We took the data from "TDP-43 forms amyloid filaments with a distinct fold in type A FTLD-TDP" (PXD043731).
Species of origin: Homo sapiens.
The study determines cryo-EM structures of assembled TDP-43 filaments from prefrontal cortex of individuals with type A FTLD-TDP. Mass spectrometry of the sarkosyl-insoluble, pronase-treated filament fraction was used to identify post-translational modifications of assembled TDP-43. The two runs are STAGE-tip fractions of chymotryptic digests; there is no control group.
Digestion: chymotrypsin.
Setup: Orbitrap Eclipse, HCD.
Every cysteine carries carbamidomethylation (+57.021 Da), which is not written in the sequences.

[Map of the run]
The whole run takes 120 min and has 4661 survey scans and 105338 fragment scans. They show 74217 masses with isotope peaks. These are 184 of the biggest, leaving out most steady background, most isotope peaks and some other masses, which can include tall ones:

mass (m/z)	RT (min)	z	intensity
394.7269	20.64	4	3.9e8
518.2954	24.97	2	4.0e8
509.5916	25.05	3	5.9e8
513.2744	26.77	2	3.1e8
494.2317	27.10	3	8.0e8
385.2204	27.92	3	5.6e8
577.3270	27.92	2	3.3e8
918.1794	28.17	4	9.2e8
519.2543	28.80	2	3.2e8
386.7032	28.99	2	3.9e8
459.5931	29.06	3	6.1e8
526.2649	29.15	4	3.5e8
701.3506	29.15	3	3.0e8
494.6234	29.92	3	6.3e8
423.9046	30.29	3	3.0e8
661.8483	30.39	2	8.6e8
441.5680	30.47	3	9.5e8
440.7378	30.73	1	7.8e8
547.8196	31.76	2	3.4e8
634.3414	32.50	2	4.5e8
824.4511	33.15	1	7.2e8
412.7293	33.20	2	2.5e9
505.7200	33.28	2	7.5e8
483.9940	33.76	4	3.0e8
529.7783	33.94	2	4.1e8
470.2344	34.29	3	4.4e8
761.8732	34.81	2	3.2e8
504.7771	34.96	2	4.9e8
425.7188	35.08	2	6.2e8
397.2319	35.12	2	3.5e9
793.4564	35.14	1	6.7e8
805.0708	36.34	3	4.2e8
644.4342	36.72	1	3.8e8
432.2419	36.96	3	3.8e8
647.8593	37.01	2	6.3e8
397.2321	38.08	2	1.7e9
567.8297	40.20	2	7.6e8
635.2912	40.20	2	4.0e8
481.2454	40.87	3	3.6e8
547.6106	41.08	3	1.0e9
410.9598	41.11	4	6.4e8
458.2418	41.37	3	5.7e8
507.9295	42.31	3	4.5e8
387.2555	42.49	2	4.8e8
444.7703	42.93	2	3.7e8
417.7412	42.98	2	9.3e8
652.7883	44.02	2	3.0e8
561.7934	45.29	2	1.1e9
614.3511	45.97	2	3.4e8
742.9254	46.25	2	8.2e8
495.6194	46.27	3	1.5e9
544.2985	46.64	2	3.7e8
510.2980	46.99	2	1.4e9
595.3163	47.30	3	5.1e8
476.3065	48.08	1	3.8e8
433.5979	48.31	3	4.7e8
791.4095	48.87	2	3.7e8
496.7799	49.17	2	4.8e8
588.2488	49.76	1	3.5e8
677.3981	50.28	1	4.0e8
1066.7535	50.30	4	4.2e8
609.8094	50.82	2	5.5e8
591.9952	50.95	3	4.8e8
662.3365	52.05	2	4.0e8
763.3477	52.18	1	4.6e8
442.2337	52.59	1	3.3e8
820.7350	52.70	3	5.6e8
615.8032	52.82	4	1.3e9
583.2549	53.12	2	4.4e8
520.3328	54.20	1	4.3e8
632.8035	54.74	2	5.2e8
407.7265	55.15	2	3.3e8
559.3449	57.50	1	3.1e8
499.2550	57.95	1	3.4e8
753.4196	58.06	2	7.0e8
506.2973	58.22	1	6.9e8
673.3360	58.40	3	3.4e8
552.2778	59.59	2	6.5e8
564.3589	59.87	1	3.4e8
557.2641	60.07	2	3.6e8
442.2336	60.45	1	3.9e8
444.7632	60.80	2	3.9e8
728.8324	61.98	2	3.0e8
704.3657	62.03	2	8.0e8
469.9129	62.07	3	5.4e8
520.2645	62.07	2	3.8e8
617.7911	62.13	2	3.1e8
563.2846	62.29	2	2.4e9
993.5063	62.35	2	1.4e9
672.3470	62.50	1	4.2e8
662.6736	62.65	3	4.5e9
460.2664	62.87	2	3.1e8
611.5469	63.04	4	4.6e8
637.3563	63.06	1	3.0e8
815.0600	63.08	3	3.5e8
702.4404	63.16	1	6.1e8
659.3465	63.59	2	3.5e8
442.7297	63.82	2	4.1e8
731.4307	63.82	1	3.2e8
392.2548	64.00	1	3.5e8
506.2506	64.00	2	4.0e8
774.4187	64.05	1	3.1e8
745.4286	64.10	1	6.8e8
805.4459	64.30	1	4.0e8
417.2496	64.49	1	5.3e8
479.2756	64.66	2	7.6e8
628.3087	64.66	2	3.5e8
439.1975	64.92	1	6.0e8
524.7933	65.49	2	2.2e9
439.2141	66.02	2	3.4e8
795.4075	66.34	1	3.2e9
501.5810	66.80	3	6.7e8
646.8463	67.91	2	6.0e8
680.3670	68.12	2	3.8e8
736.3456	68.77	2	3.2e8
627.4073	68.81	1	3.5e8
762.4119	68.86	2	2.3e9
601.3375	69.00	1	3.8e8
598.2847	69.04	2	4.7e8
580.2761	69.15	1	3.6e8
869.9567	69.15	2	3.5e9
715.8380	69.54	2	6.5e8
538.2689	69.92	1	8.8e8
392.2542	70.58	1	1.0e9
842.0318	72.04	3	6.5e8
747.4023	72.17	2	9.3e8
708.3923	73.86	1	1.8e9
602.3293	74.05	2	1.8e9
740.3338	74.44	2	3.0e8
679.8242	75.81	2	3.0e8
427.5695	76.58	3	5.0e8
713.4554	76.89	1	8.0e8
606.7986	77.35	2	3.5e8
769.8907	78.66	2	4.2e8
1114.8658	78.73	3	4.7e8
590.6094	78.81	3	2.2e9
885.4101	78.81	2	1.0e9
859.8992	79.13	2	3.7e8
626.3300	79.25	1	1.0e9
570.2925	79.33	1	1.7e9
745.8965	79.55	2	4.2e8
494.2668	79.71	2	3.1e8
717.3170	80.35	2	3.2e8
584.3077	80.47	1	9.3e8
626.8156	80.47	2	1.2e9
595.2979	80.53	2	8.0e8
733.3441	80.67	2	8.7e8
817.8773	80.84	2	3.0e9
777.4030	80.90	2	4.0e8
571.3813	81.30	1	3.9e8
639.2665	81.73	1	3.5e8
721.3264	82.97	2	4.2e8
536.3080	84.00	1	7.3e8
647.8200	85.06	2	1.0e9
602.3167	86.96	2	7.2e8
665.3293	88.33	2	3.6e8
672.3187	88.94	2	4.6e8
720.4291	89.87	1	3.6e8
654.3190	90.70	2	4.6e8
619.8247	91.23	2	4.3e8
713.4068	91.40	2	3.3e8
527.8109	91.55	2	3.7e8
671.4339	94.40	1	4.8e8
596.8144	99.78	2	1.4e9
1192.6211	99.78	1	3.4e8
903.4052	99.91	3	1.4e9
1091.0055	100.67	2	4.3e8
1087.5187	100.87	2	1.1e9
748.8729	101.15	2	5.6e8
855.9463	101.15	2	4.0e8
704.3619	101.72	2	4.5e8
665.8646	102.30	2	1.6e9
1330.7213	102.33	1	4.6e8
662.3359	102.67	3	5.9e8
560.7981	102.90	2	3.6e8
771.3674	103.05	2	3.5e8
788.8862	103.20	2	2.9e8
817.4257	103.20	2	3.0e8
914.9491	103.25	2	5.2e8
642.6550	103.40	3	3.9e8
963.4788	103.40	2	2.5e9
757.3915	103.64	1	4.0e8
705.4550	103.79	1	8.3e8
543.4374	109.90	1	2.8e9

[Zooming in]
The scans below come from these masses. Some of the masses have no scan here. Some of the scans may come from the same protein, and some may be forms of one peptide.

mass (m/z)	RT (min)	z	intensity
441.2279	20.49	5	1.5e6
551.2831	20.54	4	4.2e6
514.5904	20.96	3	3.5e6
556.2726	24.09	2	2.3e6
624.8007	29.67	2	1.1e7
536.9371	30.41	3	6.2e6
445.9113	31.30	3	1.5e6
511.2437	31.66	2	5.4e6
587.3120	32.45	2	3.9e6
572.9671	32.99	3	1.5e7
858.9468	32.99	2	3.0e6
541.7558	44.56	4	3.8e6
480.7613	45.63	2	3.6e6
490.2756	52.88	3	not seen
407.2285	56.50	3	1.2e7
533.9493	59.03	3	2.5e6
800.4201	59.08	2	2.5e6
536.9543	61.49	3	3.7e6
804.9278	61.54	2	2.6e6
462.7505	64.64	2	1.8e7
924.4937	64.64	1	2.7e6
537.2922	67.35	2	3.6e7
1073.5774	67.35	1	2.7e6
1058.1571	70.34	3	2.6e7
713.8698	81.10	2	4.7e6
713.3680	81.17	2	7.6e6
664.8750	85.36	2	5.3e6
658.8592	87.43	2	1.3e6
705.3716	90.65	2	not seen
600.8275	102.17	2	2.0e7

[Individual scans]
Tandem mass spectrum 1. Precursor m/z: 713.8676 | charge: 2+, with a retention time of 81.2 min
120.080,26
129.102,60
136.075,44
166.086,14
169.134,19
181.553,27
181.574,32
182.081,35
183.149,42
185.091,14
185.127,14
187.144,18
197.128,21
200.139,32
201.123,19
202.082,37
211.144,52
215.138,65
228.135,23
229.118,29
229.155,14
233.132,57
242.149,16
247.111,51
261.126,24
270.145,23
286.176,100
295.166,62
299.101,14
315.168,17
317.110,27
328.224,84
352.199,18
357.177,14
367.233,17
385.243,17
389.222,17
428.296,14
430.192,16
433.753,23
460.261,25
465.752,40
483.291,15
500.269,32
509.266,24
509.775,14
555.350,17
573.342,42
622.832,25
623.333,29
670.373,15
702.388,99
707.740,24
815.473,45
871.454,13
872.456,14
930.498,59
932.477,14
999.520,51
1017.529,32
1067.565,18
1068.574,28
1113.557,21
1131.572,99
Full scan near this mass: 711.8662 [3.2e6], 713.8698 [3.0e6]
What each peak is: 136.075: imm. Y | 182.081: y1 | 185.127: internal AL | 197.128: b2-64 | 200.139: internal KA | 201.123: internal LD-28 | 202.082: internal SN | 228.135: internal NL | 229.118: internal LD | 233.132: a2 | 261.126: b2 | 295.166: y2 | 299.101: internal DSN-18 | 315.168: internal SNL | 317.110: internal DSN | 389.222: b3 | 430.192: internal LDSN | 460.261: b4 | 465.752: b8^2 | 500.269: b9-18^2 | 509.266: b9^2 | 573.342: b5 | 622.832: b11^2 | 623.333: b11^2 M+1 | 702.388: b6 | 815.473: b7 | 930.498: b8 | 999.520: b9-18 | 1017.529: b9 | 1113.557: b10-18 | 1131.572: b10
Candidate: M(ox)IKALELDSNLY at M+1 (99%)

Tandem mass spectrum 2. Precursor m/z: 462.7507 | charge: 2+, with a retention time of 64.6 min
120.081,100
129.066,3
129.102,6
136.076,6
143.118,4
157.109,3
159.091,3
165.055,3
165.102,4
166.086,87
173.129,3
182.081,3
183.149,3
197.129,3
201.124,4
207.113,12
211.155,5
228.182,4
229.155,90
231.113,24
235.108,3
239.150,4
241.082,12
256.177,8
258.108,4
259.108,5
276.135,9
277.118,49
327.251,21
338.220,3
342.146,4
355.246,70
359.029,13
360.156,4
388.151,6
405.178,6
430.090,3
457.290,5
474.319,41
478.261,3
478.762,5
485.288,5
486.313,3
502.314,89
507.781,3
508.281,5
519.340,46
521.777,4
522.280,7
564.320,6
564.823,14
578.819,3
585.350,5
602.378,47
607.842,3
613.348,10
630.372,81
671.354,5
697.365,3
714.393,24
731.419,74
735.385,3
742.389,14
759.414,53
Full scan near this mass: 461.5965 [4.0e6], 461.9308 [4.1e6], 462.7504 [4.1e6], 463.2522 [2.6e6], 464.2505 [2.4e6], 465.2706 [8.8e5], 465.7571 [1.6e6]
What each peak is: 120.081: imm. F | 166.086: y1 | 228.182: a2 | 239.150: b2-17 | 256.177: b2 | 258.108: internal QE | 276.135: internal FQ | 277.118: y2-18 | 327.251: a3 | 338.220: b3-17 | 355.246: b3 | 405.178: y3-18 | 474.319: a4 | 485.288: b4-17 | 502.314: b4 | 602.378: a5 | 613.348: b5-17 | 630.372: b5 | 731.419: a6 | 742.389: b6-17 | 759.414: b6
Candidate: RVVFQEF (99%)

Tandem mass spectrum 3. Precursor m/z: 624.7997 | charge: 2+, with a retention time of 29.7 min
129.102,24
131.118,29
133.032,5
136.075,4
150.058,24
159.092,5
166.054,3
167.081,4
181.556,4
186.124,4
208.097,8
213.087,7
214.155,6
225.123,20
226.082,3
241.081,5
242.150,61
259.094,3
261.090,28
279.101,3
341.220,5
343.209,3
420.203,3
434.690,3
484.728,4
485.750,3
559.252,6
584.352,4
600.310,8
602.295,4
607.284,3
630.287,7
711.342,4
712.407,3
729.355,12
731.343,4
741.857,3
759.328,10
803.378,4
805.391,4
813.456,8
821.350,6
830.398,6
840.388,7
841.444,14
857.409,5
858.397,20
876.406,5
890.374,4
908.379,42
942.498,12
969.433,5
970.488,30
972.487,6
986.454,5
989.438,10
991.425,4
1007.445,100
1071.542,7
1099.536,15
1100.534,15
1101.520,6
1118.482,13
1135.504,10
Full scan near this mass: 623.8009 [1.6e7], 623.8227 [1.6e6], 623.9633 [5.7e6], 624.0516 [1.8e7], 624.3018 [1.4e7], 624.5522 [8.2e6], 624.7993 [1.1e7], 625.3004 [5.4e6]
What each peak is: 150.058: y1 | 214.155: a2 | 225.123: b2-17 | 241.081: internal EE-18 | 242.150: b2 | 259.094: internal EE | 261.090: y2-18 | 279.101: y2 | 341.220: b3 | 343.209: internal VSR | 485.750: b8^2 | 559.252: y9-18^2 | 584.352: b5 | 712.407: b6 | 821.350: y6 | 890.374: y7-18 | 908.379: y7 | 942.498: a8 | 970.488: b8 | 989.438: y8-18 | 1007.445: y8 | 1071.542: a9 | 1099.536: b9 | 1100.534: b9 M+1 | 1118.482: y9-17 | 1135.504: y9
Candidate: LQVSRQEEEM (99%)

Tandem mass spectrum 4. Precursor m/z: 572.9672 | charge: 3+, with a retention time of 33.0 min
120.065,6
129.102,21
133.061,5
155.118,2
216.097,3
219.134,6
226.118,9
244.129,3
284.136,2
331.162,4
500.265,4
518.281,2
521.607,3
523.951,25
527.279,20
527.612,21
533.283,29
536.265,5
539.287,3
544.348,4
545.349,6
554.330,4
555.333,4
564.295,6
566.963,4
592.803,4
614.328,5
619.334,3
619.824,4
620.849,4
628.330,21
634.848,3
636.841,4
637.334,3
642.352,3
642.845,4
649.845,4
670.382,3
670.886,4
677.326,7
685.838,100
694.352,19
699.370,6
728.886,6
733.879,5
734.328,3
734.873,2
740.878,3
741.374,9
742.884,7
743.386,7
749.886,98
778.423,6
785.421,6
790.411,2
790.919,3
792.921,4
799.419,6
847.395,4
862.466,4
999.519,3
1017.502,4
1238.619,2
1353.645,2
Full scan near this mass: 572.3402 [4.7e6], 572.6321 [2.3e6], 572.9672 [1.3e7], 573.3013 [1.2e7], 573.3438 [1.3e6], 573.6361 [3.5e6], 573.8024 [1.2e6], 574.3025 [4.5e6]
What each peak is: 120.065: y1 | 216.097: a2 | 219.134: y2 | 244.129: internal DK | 533.283: y5 | 536.265: b9^2 | 566.963: prec-18^3 | 592.803: b10^2 | 628.330: b11^2 | 677.326: b12-17^2 | 685.838: b12^2 | 728.886: y13-17^2 | 740.878: b13-18^2 | 741.374: b13-17^2 | 749.886: b13^2 | 790.411: b14-18^2 | 790.919: b14-17^2 | 792.921: y14-18^2 | 799.419: b14^2 | 1238.619: b11-17 | 1353.645: b12-17
Candidate: NEGERVRTELADKVT (90%)

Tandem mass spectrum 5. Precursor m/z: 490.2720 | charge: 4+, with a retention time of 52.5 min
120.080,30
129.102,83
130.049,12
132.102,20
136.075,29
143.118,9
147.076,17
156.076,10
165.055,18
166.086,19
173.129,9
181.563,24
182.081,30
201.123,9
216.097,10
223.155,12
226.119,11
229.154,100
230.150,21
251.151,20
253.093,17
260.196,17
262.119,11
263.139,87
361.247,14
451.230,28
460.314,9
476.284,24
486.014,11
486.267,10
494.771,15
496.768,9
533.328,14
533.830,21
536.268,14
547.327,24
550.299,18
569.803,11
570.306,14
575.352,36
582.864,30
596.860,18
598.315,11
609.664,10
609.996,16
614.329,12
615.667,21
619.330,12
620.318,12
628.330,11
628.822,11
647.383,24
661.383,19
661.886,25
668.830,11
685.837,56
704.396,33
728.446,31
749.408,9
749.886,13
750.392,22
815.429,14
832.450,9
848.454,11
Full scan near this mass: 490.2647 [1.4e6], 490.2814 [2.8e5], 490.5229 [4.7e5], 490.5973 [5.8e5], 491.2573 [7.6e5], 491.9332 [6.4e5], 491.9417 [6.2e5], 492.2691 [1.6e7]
Relative to scan 4, this peptide measures about 241.18 Da heavier. Shared peaks include scan 4's b9^2, b11^2, b12^2 and b13^2. Shifted by that mass: scan 4's y1 to 361.247 (y3 here), y2 to 460.314 (y4 here).
What each peak is: 132.102: y1 | 216.097: a2 | 260.196: y2 | 361.247: y3 | 460.314: y4 | 486.014: prec-17^4 | 486.267: prec-17^4 M+1 | 536.268: b9^2 | 609.664: b16^3 | 609.996: b16^3 M+1 | 619.330: b11-18^2 | 628.330: b11^2 | 685.837: b12^2 | 749.886: b13^2 | 750.392: b13^2 M+1
Candidate: NEGERVRTELADKVTKL (90%)

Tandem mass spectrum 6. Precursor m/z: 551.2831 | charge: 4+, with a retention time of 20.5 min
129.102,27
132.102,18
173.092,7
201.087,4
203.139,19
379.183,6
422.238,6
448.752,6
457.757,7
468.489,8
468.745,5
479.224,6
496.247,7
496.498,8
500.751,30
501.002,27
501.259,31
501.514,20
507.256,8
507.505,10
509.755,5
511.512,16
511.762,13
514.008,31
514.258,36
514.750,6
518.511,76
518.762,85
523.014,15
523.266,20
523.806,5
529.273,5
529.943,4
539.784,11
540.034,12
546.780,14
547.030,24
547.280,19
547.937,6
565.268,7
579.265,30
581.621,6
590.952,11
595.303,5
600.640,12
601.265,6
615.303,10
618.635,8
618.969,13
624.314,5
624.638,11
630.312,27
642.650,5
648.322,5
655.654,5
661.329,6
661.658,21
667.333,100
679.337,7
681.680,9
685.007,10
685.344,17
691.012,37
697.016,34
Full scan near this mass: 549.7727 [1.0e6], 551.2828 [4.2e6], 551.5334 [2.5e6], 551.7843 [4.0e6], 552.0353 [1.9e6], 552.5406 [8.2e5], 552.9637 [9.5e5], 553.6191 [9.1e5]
What each peak is: 132.102: y1 | 173.092: a2 | 201.087: b2 | 203.139: y2 | 379.183: b6^2 | 479.224: b8^2 | 546.780: prec-18^4 | 547.030: prec-17^4 | 547.280: prec-17^4 M+1 | 547.937: b14^3 | 579.265: b10^2 | 590.952: b15^3 | 601.265: b5 | 624.638: b16^3 | 667.333: b17^3 | 691.012: b18^3
Candidate: AEERDRAEAEAREKETKAL (99%)

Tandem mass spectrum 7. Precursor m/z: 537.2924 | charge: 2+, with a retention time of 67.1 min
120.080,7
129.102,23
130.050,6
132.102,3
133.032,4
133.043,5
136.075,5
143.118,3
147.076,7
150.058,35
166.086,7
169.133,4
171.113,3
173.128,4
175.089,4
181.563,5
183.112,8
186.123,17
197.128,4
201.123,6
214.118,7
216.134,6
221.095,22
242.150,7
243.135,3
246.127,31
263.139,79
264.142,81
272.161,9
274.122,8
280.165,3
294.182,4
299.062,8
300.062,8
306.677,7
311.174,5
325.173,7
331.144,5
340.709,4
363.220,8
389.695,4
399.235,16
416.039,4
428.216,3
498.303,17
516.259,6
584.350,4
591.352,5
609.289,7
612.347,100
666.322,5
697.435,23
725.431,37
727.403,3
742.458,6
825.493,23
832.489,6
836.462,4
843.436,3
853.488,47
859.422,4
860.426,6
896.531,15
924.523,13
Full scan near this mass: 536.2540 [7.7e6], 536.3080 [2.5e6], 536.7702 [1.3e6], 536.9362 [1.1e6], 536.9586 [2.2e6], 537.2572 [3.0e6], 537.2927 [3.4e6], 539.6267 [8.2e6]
What each peak is: 150.058: y1 | 221.095: y2 | 306.677: b5^2 | 331.144: y3-18 | 363.220: b6^2 | 399.235: b3 | 498.303: b4 | 584.350: a5 | 612.347: b5 | 697.435: a6 | 725.431: b6 | 825.493: a7 | 836.462: b7-17 | 853.488: b7 | 896.531: a8 | 924.523: b8
Candidate: RLEVNLQAM (99%)

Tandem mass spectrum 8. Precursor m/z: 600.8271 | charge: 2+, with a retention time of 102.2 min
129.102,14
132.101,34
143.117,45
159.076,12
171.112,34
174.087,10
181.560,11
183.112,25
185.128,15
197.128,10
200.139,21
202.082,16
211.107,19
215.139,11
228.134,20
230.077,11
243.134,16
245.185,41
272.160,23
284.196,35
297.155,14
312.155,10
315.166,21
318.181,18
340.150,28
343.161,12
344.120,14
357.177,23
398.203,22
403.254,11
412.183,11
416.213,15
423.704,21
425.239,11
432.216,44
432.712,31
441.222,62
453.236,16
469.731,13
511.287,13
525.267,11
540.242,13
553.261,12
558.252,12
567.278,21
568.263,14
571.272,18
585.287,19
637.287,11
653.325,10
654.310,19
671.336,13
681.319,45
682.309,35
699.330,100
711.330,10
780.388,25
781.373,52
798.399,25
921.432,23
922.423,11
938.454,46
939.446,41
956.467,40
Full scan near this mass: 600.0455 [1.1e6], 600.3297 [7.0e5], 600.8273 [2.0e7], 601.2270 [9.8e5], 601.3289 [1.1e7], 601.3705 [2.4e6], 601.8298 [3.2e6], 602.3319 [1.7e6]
What each peak is: 132.101: y1 | 143.117: internal GL-28 | 159.076: internal TG | 171.112: internal GL | 200.139: a2 | 202.082: internal DN-28 | 211.107: b2-17 | 215.139: internal EL-28 | 228.134: b2 | 230.077: internal DN | 243.134: internal EL | 245.185: y2 | 272.160: internal TGL | 284.196: y3-18 | 297.155: internal NVT-18 | 315.166: internal NVT | 340.150: b3-17 | 343.161: internal LDN | 357.177: b3 | 403.254: y4 | 453.236: b4-17 | 567.278: b5-18 | 568.263: b5-17 | 585.287: b5 | 671.336: a6 | 681.319: b6-18 | 682.309: b6-17 | 699.330: b6 | 780.388: b7-18 | 781.373: b7-17 | 798.399: b7 | 938.454: b9-18 | 939.446: b9-17 | 956.467: b9
Candidate: QVELDNVTGLL (99%)

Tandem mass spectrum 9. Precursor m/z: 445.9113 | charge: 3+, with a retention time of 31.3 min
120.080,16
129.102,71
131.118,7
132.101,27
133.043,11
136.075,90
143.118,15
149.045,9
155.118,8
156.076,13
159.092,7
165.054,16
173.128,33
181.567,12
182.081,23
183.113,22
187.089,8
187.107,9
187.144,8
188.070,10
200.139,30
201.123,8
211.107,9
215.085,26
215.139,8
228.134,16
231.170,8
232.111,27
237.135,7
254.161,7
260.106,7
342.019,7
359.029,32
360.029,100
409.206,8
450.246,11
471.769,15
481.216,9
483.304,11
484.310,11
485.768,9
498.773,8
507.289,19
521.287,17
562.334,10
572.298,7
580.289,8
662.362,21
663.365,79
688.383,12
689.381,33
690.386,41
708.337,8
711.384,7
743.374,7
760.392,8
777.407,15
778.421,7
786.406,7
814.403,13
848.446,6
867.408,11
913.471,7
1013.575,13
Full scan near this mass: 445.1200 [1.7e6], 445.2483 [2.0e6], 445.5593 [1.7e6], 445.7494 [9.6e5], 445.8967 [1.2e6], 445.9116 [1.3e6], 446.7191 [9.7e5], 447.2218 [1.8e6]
What each peak is: 132.101: y1 | 133.043: imm. C(cam) | 136.075: imm. Y | 450.246: b7^2 | 485.768: b8^2 | 521.287: b9^2 | 867.408: y7
Candidate: KVLQRNCAAYL (45%); else KVIQRNCAAYL (45%)

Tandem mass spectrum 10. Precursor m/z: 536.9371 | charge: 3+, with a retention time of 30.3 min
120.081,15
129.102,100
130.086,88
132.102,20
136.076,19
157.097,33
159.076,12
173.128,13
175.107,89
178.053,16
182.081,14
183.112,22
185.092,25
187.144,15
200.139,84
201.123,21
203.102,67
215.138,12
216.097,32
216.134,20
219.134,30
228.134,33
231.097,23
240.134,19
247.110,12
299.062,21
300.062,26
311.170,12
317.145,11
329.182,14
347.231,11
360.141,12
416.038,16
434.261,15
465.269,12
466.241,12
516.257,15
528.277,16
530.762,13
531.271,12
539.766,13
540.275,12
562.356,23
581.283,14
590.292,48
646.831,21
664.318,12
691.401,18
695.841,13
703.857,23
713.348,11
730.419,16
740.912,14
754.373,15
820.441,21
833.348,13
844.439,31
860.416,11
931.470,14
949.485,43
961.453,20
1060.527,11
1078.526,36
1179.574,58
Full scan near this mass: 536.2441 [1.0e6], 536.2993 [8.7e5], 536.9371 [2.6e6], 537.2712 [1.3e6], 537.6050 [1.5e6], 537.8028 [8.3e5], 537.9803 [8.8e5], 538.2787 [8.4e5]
What each peak is: 132.102: y1 | 175.107: a2 | 185.092: b2-18 | 187.144: internal LT-28 | 200.139: internal NL-28 | 201.123: y2-18 | 203.102: b2 | 215.138: internal LT | 216.097: internal TN | 216.134: internal KS | 219.134: y2 | 228.134: internal NL | 231.097: internal TE | 311.170: internal TNL-18 | 317.145: b3 | 329.182: internal TNL | 347.231: y3 | 360.141: internal TEE | 434.261: y4 | 466.241: y8-18^2 | 530.762: y9-18^2 | 539.766: y9^2 | 562.356: y5 | 581.283: y10-18^2 | 590.292: y10^2 | 646.831: y11^2 | 691.401: y6 | 695.841: b12^2 | 703.857: y12^2 | 754.373: y13^2 | 820.441: y7 | 931.470: y8-18 | 949.485: y8 | 1078.526: y9 | 1179.574: y10
Candidate: TTNLTEEEEKSKSL (99%)

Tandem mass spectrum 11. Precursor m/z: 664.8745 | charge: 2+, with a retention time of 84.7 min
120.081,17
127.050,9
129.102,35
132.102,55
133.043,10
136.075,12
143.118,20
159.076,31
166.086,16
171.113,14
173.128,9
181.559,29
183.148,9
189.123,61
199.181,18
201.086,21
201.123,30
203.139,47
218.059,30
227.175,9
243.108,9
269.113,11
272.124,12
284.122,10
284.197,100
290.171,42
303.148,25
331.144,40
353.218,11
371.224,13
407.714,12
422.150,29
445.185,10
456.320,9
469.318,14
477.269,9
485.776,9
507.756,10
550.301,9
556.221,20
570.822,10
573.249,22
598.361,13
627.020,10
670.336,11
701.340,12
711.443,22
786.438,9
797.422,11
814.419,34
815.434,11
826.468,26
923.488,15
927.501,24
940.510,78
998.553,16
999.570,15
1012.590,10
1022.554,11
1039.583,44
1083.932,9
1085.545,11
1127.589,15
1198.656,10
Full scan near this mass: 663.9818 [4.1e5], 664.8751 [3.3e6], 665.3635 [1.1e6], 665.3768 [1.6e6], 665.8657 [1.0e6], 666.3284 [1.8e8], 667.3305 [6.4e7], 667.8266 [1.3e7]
What each peak is: 132.102: y1 | 171.113: y2-18 | 189.123: y2 | 290.171: y3 | 353.218: b3-17 | 371.224: y4-18 | 469.318: b4 | 570.822: b10^2 | 598.361: b5 | 711.443: b6 | 826.468: b7 | 923.488: b8-17 | 940.510: b8 | 1022.554: b9-17 | 1039.583: b9
Candidate: KLQVELDNVTGL (99%)

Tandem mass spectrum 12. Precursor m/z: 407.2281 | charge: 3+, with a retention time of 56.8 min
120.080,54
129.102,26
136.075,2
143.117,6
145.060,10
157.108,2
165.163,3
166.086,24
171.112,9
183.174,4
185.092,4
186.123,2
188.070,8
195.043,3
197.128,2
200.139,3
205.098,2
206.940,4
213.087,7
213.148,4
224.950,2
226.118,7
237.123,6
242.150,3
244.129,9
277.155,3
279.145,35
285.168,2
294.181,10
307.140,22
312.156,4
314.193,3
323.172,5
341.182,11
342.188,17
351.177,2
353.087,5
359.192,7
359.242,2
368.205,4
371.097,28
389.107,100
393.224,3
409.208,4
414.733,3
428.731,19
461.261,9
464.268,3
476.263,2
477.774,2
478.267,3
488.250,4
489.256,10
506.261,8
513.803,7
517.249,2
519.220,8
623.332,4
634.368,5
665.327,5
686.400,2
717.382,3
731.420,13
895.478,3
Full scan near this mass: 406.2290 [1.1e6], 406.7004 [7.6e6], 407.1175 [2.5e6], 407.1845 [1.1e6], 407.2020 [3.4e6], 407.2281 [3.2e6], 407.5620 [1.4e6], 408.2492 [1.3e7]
What each peak is: 120.080: imm. F | 166.086: y1 | 285.168: b2 | 314.193: a3 | 342.188: b3 | 368.205: internal PNR | 428.731: b7^2 | 461.261: a4 | 478.267: b8^2 | 489.256: b4 | 634.368: y5 | 731.420: y6
Candidate: RQGFPNRVVF (99%)

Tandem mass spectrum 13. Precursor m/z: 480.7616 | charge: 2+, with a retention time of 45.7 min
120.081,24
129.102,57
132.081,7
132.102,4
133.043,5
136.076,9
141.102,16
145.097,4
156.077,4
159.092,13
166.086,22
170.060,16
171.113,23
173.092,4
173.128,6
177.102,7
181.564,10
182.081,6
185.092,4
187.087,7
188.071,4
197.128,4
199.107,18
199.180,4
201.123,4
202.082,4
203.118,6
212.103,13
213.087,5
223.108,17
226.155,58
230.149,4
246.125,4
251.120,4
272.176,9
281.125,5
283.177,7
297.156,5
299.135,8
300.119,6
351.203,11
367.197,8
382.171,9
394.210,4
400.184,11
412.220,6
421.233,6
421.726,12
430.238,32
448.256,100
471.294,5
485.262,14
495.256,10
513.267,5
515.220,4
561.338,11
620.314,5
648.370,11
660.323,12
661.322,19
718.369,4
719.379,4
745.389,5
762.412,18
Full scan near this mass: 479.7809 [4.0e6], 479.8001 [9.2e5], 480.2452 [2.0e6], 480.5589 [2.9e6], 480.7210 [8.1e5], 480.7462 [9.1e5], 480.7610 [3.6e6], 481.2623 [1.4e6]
What each peak is: 120.081: imm. F | 166.086: y1 | 171.113: a2 | 173.128: internal SI-28 | 199.107: b2 | 201.123: internal SI | 202.082: internal NS | 212.103: internal PN | 223.108: y2 | 226.155: internal PK | 281.125: internal PNS-18 | 283.177: internal PKG | 299.135: internal PNS | 351.203: y3 | 382.171: b4-18 | 400.184: b4 | 412.220: internal PNSI | 421.233: y8-18^2 | 421.726: y8-17^2 | 430.238: y8^2 | 448.256: y4 | 495.256: b5-18 | 513.267: b5 | 561.338: y5 | 648.370: y6 | 745.389: y7-17 | 762.412: y7
Candidate: TPNSIPKGF (99%)

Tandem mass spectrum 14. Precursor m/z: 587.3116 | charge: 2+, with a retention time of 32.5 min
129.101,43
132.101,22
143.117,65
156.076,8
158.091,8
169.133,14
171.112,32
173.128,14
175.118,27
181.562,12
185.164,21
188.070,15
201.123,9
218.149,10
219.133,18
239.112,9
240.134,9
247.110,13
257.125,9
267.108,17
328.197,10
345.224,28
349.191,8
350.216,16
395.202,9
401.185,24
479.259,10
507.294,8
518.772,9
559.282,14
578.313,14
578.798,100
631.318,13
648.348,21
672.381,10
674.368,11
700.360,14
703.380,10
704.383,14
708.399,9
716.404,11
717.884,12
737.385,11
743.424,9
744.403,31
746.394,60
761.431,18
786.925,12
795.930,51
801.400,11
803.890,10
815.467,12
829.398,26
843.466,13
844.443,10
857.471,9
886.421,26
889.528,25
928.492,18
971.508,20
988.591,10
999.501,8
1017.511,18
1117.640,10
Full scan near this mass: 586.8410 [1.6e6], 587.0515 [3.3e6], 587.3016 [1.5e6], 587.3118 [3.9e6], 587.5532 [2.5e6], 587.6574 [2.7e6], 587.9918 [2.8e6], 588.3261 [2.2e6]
What each peak is: 158.091: y1-17 | 175.118: y1 | 328.197: y3-17 | 345.224: y3 | 578.313: prec-18^2 | 578.798: prec-17^2 | 700.360: b6 | 801.400: a7 | 829.398: b7 | 857.471: y8 | 886.421: b8 | 971.508: a9 | 999.501: b9 | 1017.511: y9
Candidate: RCNGVLEGIR (99%)

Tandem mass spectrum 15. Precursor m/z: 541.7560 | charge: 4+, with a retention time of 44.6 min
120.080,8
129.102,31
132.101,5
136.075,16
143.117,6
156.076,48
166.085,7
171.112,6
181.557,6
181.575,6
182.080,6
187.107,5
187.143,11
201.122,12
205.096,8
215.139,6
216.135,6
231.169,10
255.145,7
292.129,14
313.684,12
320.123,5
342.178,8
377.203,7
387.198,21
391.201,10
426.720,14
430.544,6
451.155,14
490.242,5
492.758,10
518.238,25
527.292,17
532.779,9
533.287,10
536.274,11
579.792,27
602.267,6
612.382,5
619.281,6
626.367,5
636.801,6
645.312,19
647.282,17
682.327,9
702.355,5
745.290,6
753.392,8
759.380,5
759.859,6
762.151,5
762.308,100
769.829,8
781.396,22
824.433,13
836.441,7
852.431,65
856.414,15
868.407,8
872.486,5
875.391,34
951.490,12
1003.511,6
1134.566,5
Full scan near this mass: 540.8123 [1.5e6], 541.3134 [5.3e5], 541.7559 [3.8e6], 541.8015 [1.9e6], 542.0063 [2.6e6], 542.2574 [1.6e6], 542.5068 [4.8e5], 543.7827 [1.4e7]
What each peak is: 156.076: y1 | 187.107: internal SV | 216.135: internal SK | 255.145: y2 | 313.684: y6^2 | 342.178: y3 | 387.198: b3 | 430.544: y12^3 | 490.242: a4 | 492.758: y9^2 | 518.238: b4 | 527.292: y5 | 536.274: y10^2 | 579.792: y11^2 | 626.367: y6 | 636.801: y12-17^2 | 645.312: y12^2 | 647.282: b5 | 745.290: b6-17 | 762.308: b6 | 769.829: b13^2 | 856.414: y8 | 875.391: b7
Candidate: RTEMEDLMSSKDDVGKSVH (99%)

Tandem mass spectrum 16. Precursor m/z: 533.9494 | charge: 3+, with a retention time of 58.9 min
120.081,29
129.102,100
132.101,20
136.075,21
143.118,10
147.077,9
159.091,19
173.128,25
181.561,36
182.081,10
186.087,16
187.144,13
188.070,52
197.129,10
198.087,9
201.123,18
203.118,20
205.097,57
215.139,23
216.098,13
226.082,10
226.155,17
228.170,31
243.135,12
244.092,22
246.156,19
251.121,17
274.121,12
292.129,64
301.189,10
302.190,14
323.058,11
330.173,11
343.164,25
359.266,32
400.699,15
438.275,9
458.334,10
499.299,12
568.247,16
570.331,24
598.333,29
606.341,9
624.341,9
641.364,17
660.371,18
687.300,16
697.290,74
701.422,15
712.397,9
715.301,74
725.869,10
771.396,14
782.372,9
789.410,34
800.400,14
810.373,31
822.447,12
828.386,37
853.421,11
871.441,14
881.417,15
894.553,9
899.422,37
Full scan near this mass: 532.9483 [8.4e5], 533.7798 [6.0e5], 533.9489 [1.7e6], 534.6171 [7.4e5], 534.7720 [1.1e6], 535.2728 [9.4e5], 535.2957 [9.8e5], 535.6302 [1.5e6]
What each peak is: 132.101: y1 | 216.098: a2 | 226.082: b2-18 | 244.092: b2 | 343.164: internal NEV | 359.266: y3 | 458.334: y4 | 568.247: b5-18 | 697.290: b6-18 | 701.422: y6 | 715.301: b6 | 725.869: b13-18^2 | 810.373: b7-18 | 828.386: b7 | 881.417: b8-18 | 899.422: b8
Candidate: ENERGELANEVKVL (99%)

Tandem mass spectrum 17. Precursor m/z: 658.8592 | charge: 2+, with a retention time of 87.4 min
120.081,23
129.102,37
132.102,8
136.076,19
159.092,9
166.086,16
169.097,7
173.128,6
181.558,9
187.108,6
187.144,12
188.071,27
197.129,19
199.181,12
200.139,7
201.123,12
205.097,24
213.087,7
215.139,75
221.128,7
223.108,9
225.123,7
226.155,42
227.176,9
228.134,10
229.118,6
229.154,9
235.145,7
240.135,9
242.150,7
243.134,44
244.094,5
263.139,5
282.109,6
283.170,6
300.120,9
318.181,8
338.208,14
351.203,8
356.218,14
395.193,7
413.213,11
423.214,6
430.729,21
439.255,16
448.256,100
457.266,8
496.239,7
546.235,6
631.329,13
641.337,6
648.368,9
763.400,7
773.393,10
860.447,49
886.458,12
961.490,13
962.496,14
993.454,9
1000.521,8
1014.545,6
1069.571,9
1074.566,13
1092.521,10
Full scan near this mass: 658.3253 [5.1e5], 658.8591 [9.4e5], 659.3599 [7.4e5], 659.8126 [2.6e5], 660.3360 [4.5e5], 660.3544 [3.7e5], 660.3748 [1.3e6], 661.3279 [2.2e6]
Relative to scan 13, the neutral mass is about 356.20 Da heavier. Shared peaks include that scan's y1, y2, y3, y4 and y6.
What each peak is: 120.081: imm. F | 166.086: y1 | 173.128: internal SI-28 | 199.181: internal IL-28 | 201.123: internal SI | 205.097: y2-18 | 213.087: internal PN(deam) | 215.139: a2 | 223.108: y2 | 225.123: b2-18 | 226.155: internal PK | 227.176: internal IL | 243.134: b2 | 282.109: internal PN(deam)S-18 | 300.120: internal PN(deam)S | 338.208: b3-18 | 351.203: y3 | 356.218: b3 | 430.729: y8^2 | 439.255: b4-18 | 448.256: y4 | 457.266: b4 | 648.368: y6 | 763.400: y7 | 860.447: y8 | 961.490: y9 | 962.496: y9 M+1
Candidate: EILTPN(deam)SIPKGF (99%)

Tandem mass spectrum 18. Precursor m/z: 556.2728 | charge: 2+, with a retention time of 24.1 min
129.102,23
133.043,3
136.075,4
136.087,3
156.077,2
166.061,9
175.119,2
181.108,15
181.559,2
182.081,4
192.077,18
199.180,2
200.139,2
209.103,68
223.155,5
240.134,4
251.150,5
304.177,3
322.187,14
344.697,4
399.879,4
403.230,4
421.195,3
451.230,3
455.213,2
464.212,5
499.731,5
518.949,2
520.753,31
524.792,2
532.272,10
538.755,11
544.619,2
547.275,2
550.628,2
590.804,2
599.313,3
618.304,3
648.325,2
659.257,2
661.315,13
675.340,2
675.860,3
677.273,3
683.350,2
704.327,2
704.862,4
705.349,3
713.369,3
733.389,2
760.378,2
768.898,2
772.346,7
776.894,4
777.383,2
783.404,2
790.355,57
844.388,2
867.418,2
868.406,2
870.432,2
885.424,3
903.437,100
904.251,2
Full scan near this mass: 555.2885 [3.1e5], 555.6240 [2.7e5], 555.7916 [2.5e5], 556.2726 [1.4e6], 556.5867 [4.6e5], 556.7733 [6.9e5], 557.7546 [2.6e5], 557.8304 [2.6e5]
What each peak is: 181.108: a2 | 209.103: b2 | 223.155: internal HL-28 | 251.150: internal HL | 304.177: b3-18 | 322.187: b3 | 403.230: y3 | 451.230: b4 | 520.753: y8^2 | 532.272: y4 | 661.315: y5 | 772.346: y6-18 | 790.355: y6 | 885.424: y7-18 | 903.437: y7
Candidate: AHLEEERDL (99%)

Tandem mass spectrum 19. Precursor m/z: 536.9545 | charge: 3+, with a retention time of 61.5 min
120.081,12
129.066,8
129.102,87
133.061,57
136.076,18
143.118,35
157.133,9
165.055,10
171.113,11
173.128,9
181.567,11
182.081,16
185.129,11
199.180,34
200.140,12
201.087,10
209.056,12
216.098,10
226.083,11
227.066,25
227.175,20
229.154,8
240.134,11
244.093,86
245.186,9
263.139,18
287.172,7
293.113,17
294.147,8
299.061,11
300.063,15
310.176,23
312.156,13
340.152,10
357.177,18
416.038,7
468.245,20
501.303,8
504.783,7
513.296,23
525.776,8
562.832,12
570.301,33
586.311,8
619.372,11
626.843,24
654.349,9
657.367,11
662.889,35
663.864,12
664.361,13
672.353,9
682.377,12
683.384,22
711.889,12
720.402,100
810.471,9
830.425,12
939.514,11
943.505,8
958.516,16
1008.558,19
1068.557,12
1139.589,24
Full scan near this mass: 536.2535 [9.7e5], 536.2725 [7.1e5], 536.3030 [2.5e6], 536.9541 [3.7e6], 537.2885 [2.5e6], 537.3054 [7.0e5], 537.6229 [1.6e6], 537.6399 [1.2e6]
What each peak is: 136.076: imm. Y | 182.081: y1 | 216.098: a2 | 226.083: b2-18 | 227.066: b2-17 | 244.093: b2 | 287.172: internal SAK | 310.176: y2 | 340.152: b3-17 | 357.177: b3 | 468.245: y4 | 525.776: y9-18^2 | 570.301: y10^2 | 626.843: y11^2 | 664.361: y6-18 | 682.377: y6 | 683.384: y12^2 | 810.471: y7 | 939.514: y8 | 1068.557: y9 | 1139.589: y10
Candidate: DQLLAEEKTISAKY (99%)

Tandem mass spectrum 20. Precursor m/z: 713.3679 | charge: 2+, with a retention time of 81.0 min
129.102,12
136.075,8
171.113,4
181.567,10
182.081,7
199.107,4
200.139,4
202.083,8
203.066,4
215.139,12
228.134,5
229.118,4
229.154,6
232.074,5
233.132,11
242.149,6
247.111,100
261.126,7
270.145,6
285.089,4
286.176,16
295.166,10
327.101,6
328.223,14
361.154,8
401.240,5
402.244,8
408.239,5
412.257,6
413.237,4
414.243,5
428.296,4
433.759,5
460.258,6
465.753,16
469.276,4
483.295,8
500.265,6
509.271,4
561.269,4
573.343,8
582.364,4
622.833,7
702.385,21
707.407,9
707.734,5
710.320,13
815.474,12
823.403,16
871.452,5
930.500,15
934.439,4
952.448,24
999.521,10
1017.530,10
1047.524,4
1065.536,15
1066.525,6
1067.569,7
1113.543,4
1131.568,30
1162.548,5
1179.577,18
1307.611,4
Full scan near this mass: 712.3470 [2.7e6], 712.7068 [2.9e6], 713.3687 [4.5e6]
What each peak is: 136.075: imm. Y | 182.081: y1 | 233.132: a2 | 261.126: b2 | 295.166: y2 | 408.239: b7^2 | 460.258: b4 | 465.753: b8^2 | 500.265: b9-18^2 | 509.271: b9^2 | 573.343: b5 | 622.833: b11^2 | 702.385: b6 | 815.474: b7 | 930.500: b8 | 999.521: b9-18 | 1017.530: b9 | 1067.569: b10-64 | 1131.568: b10
Candidate: M(ox)IKALELDSNLY (99%)

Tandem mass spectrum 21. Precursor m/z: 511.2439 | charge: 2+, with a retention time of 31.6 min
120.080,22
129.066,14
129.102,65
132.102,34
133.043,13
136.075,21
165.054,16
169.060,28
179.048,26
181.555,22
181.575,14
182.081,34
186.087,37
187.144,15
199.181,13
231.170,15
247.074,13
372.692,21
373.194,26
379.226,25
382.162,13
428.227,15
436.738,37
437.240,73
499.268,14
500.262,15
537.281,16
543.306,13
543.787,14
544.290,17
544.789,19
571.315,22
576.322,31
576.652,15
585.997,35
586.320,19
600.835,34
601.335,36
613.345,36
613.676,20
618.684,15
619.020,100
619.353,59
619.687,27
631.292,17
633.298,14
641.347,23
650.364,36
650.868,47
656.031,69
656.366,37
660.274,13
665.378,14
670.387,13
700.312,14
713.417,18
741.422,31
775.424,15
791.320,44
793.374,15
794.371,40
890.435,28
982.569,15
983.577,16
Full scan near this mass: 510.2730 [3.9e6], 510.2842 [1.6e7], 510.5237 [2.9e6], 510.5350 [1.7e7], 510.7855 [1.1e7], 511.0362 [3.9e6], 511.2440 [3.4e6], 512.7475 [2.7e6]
What each peak is: 132.102: y1 | 133.043: imm. C(cam) | 231.170: y2 | 247.074: b2 | 631.292: b6 | 775.424: y7 | 791.320: b7 | 890.435: y8
Candidate: MDGKQACVL (90%)

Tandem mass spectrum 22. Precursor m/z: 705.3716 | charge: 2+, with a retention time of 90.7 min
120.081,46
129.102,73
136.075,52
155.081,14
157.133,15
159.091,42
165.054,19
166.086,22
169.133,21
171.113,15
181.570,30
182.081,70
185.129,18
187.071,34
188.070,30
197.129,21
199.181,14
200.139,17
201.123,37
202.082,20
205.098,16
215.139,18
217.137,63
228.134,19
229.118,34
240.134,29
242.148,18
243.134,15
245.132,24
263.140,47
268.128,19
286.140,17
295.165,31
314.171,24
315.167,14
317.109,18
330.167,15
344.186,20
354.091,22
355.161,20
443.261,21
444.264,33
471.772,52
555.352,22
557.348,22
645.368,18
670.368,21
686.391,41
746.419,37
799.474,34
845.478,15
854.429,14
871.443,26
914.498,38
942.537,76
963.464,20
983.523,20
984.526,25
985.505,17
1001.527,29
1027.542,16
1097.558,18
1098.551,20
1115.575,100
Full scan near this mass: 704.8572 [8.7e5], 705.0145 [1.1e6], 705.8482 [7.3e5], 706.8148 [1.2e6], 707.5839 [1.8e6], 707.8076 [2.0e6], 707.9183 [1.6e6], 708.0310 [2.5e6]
Compared with scan 20, the neutral mass is about 15.99 Da lighter. Shared peaks include that scan's y1 and y2. Moved by the same mass: that scan's b2 to 245.132, b4 to 444.264, b5 to 557.348, b6 to 686.391, b7 to 799.474.
What each peak is: 136.075: imm. Y | 182.081: y1 | 217.137: a2 | 245.132: b2 | 295.165: y2 | 314.171: internal ALE | 315.167: internal SNL | 317.109: internal DSN | 444.264: b4 | 557.348: b5 | 686.391: b6 | 799.474: b7 | 914.498: b8 | 983.523: b9-18 | 984.526: b9-18 M+1 | 1001.527: b9 | 1097.558: b10-18 | 1098.551: b10-17 | 1115.575: b10
Candidate: MIKALELDSNLY (99%)

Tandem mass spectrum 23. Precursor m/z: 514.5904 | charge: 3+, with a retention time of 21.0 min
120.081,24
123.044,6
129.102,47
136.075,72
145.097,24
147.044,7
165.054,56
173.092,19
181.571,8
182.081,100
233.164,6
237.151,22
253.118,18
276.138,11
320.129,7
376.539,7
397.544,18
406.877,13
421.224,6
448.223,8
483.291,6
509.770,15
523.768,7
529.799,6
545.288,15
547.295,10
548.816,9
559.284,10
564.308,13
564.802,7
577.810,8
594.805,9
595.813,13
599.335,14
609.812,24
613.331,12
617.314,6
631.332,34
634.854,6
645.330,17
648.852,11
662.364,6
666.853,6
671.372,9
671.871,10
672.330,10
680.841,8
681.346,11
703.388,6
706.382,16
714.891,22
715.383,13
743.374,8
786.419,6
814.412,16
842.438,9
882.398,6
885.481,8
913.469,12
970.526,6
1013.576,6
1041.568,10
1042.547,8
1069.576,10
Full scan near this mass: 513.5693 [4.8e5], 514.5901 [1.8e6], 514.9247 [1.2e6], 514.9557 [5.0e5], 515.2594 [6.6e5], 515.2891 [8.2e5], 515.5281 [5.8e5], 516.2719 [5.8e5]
What each peak is: 136.075: imm. Y | 145.097: a2 | 173.092: b2 | 182.081: y1 | 253.118: y2 | 320.129: b3 | 448.223: b4 | 483.291: b5-64 | 529.799: b9^2 | 547.295: b5 | 609.812: b10^2 | 645.330: b11^2 | 672.330: b12-17^2 | 680.841: b12^2 | 681.346: b12^2 M+1 | 882.398: y7 | 1041.568: b9-17
Candidate: TAM(ox)KVIQRNCAAY (50%); else TAM(ox)KVLQRNCAAY (50%)

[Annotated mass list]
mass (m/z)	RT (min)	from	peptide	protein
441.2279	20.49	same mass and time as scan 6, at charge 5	AEERDRAEAEAREKETKAL	MYH9 (or a close relative)
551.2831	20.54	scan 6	AEERDRAEAEAREKETKAL	MYH9 (or a close relative)
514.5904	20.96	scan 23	TAM(ox)KVIQRNCAAY (I or L uncertain)	MYH9 (or a close relative)
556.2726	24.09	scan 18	AHLEEERDL	MYH9 (or a close relative)
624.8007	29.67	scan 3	LQVSRQEEEM	MYH9
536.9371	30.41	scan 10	TTNLTEEEEKSKSL	MYH9
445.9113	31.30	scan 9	KVLQRNCAAYL (I or L uncertain)	MYH9 (or a close relative)
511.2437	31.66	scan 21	MDGKQACVL	MYH9
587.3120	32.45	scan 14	RCNGVLEGIR	MYH9 (or a close relative)
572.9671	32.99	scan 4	NEGERVRTELADKVT	MYH9
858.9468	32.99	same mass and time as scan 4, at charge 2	NEGERVRTELADKVT	MYH9
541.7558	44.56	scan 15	RTEMEDLMSSKDDVGKSVH	MYH9
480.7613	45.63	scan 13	TPNSIPKGF	MYH9
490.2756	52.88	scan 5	NEGERVRTELADKVTKL	MYH9
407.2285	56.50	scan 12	RQGFPNRVVF	MYH9
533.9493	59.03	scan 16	ENERGELANEVKVL	MYH9
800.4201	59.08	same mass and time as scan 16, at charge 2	ENERGELANEVKVL	MYH9
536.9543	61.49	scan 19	DQLLAEEKTISAKY	MYH9
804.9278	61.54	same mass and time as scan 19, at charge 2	DQLLAEEKTISAKY	MYH9
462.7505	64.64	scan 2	RVVFQEF	MYH9
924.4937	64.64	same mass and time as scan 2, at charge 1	RVVFQEF	MYH9
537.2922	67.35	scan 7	RLEVNLQAM	MYH9
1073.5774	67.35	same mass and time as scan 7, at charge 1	RLEVNLQAM	MYH9
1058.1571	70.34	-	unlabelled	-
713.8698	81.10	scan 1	M(ox)IKALELDSNLY at M+1	MYH9
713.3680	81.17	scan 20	M(ox)IKALELDSNLY	MYH9
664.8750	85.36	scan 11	KLQVELDNVTGL	MYH9
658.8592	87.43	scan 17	EILTPN(deam)SIPKGF	MYH9
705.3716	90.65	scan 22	MIKALELDSNLY	MYH9
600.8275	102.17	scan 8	QVELDNVTGLL	MYH9

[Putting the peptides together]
- Scans 1, 2, 3, 4, 5, 6, 7, 8, 9, 10, 11, 12, 13, 14, 15, 16, 17, 18, 19, 20, 21, 22 and 23: 21 peptides of Myosin-9 (MYH9, P35579). These scans cover residues 693-702, 705-717, 722-754, 769-777, 807-820, 838-847, 1005-1018, 1223-1236, 1262-1289, 1447-1479, 1503-1521 and 1557-1565 of its 1960 residues. 5 of the peptides could also come from a close relative.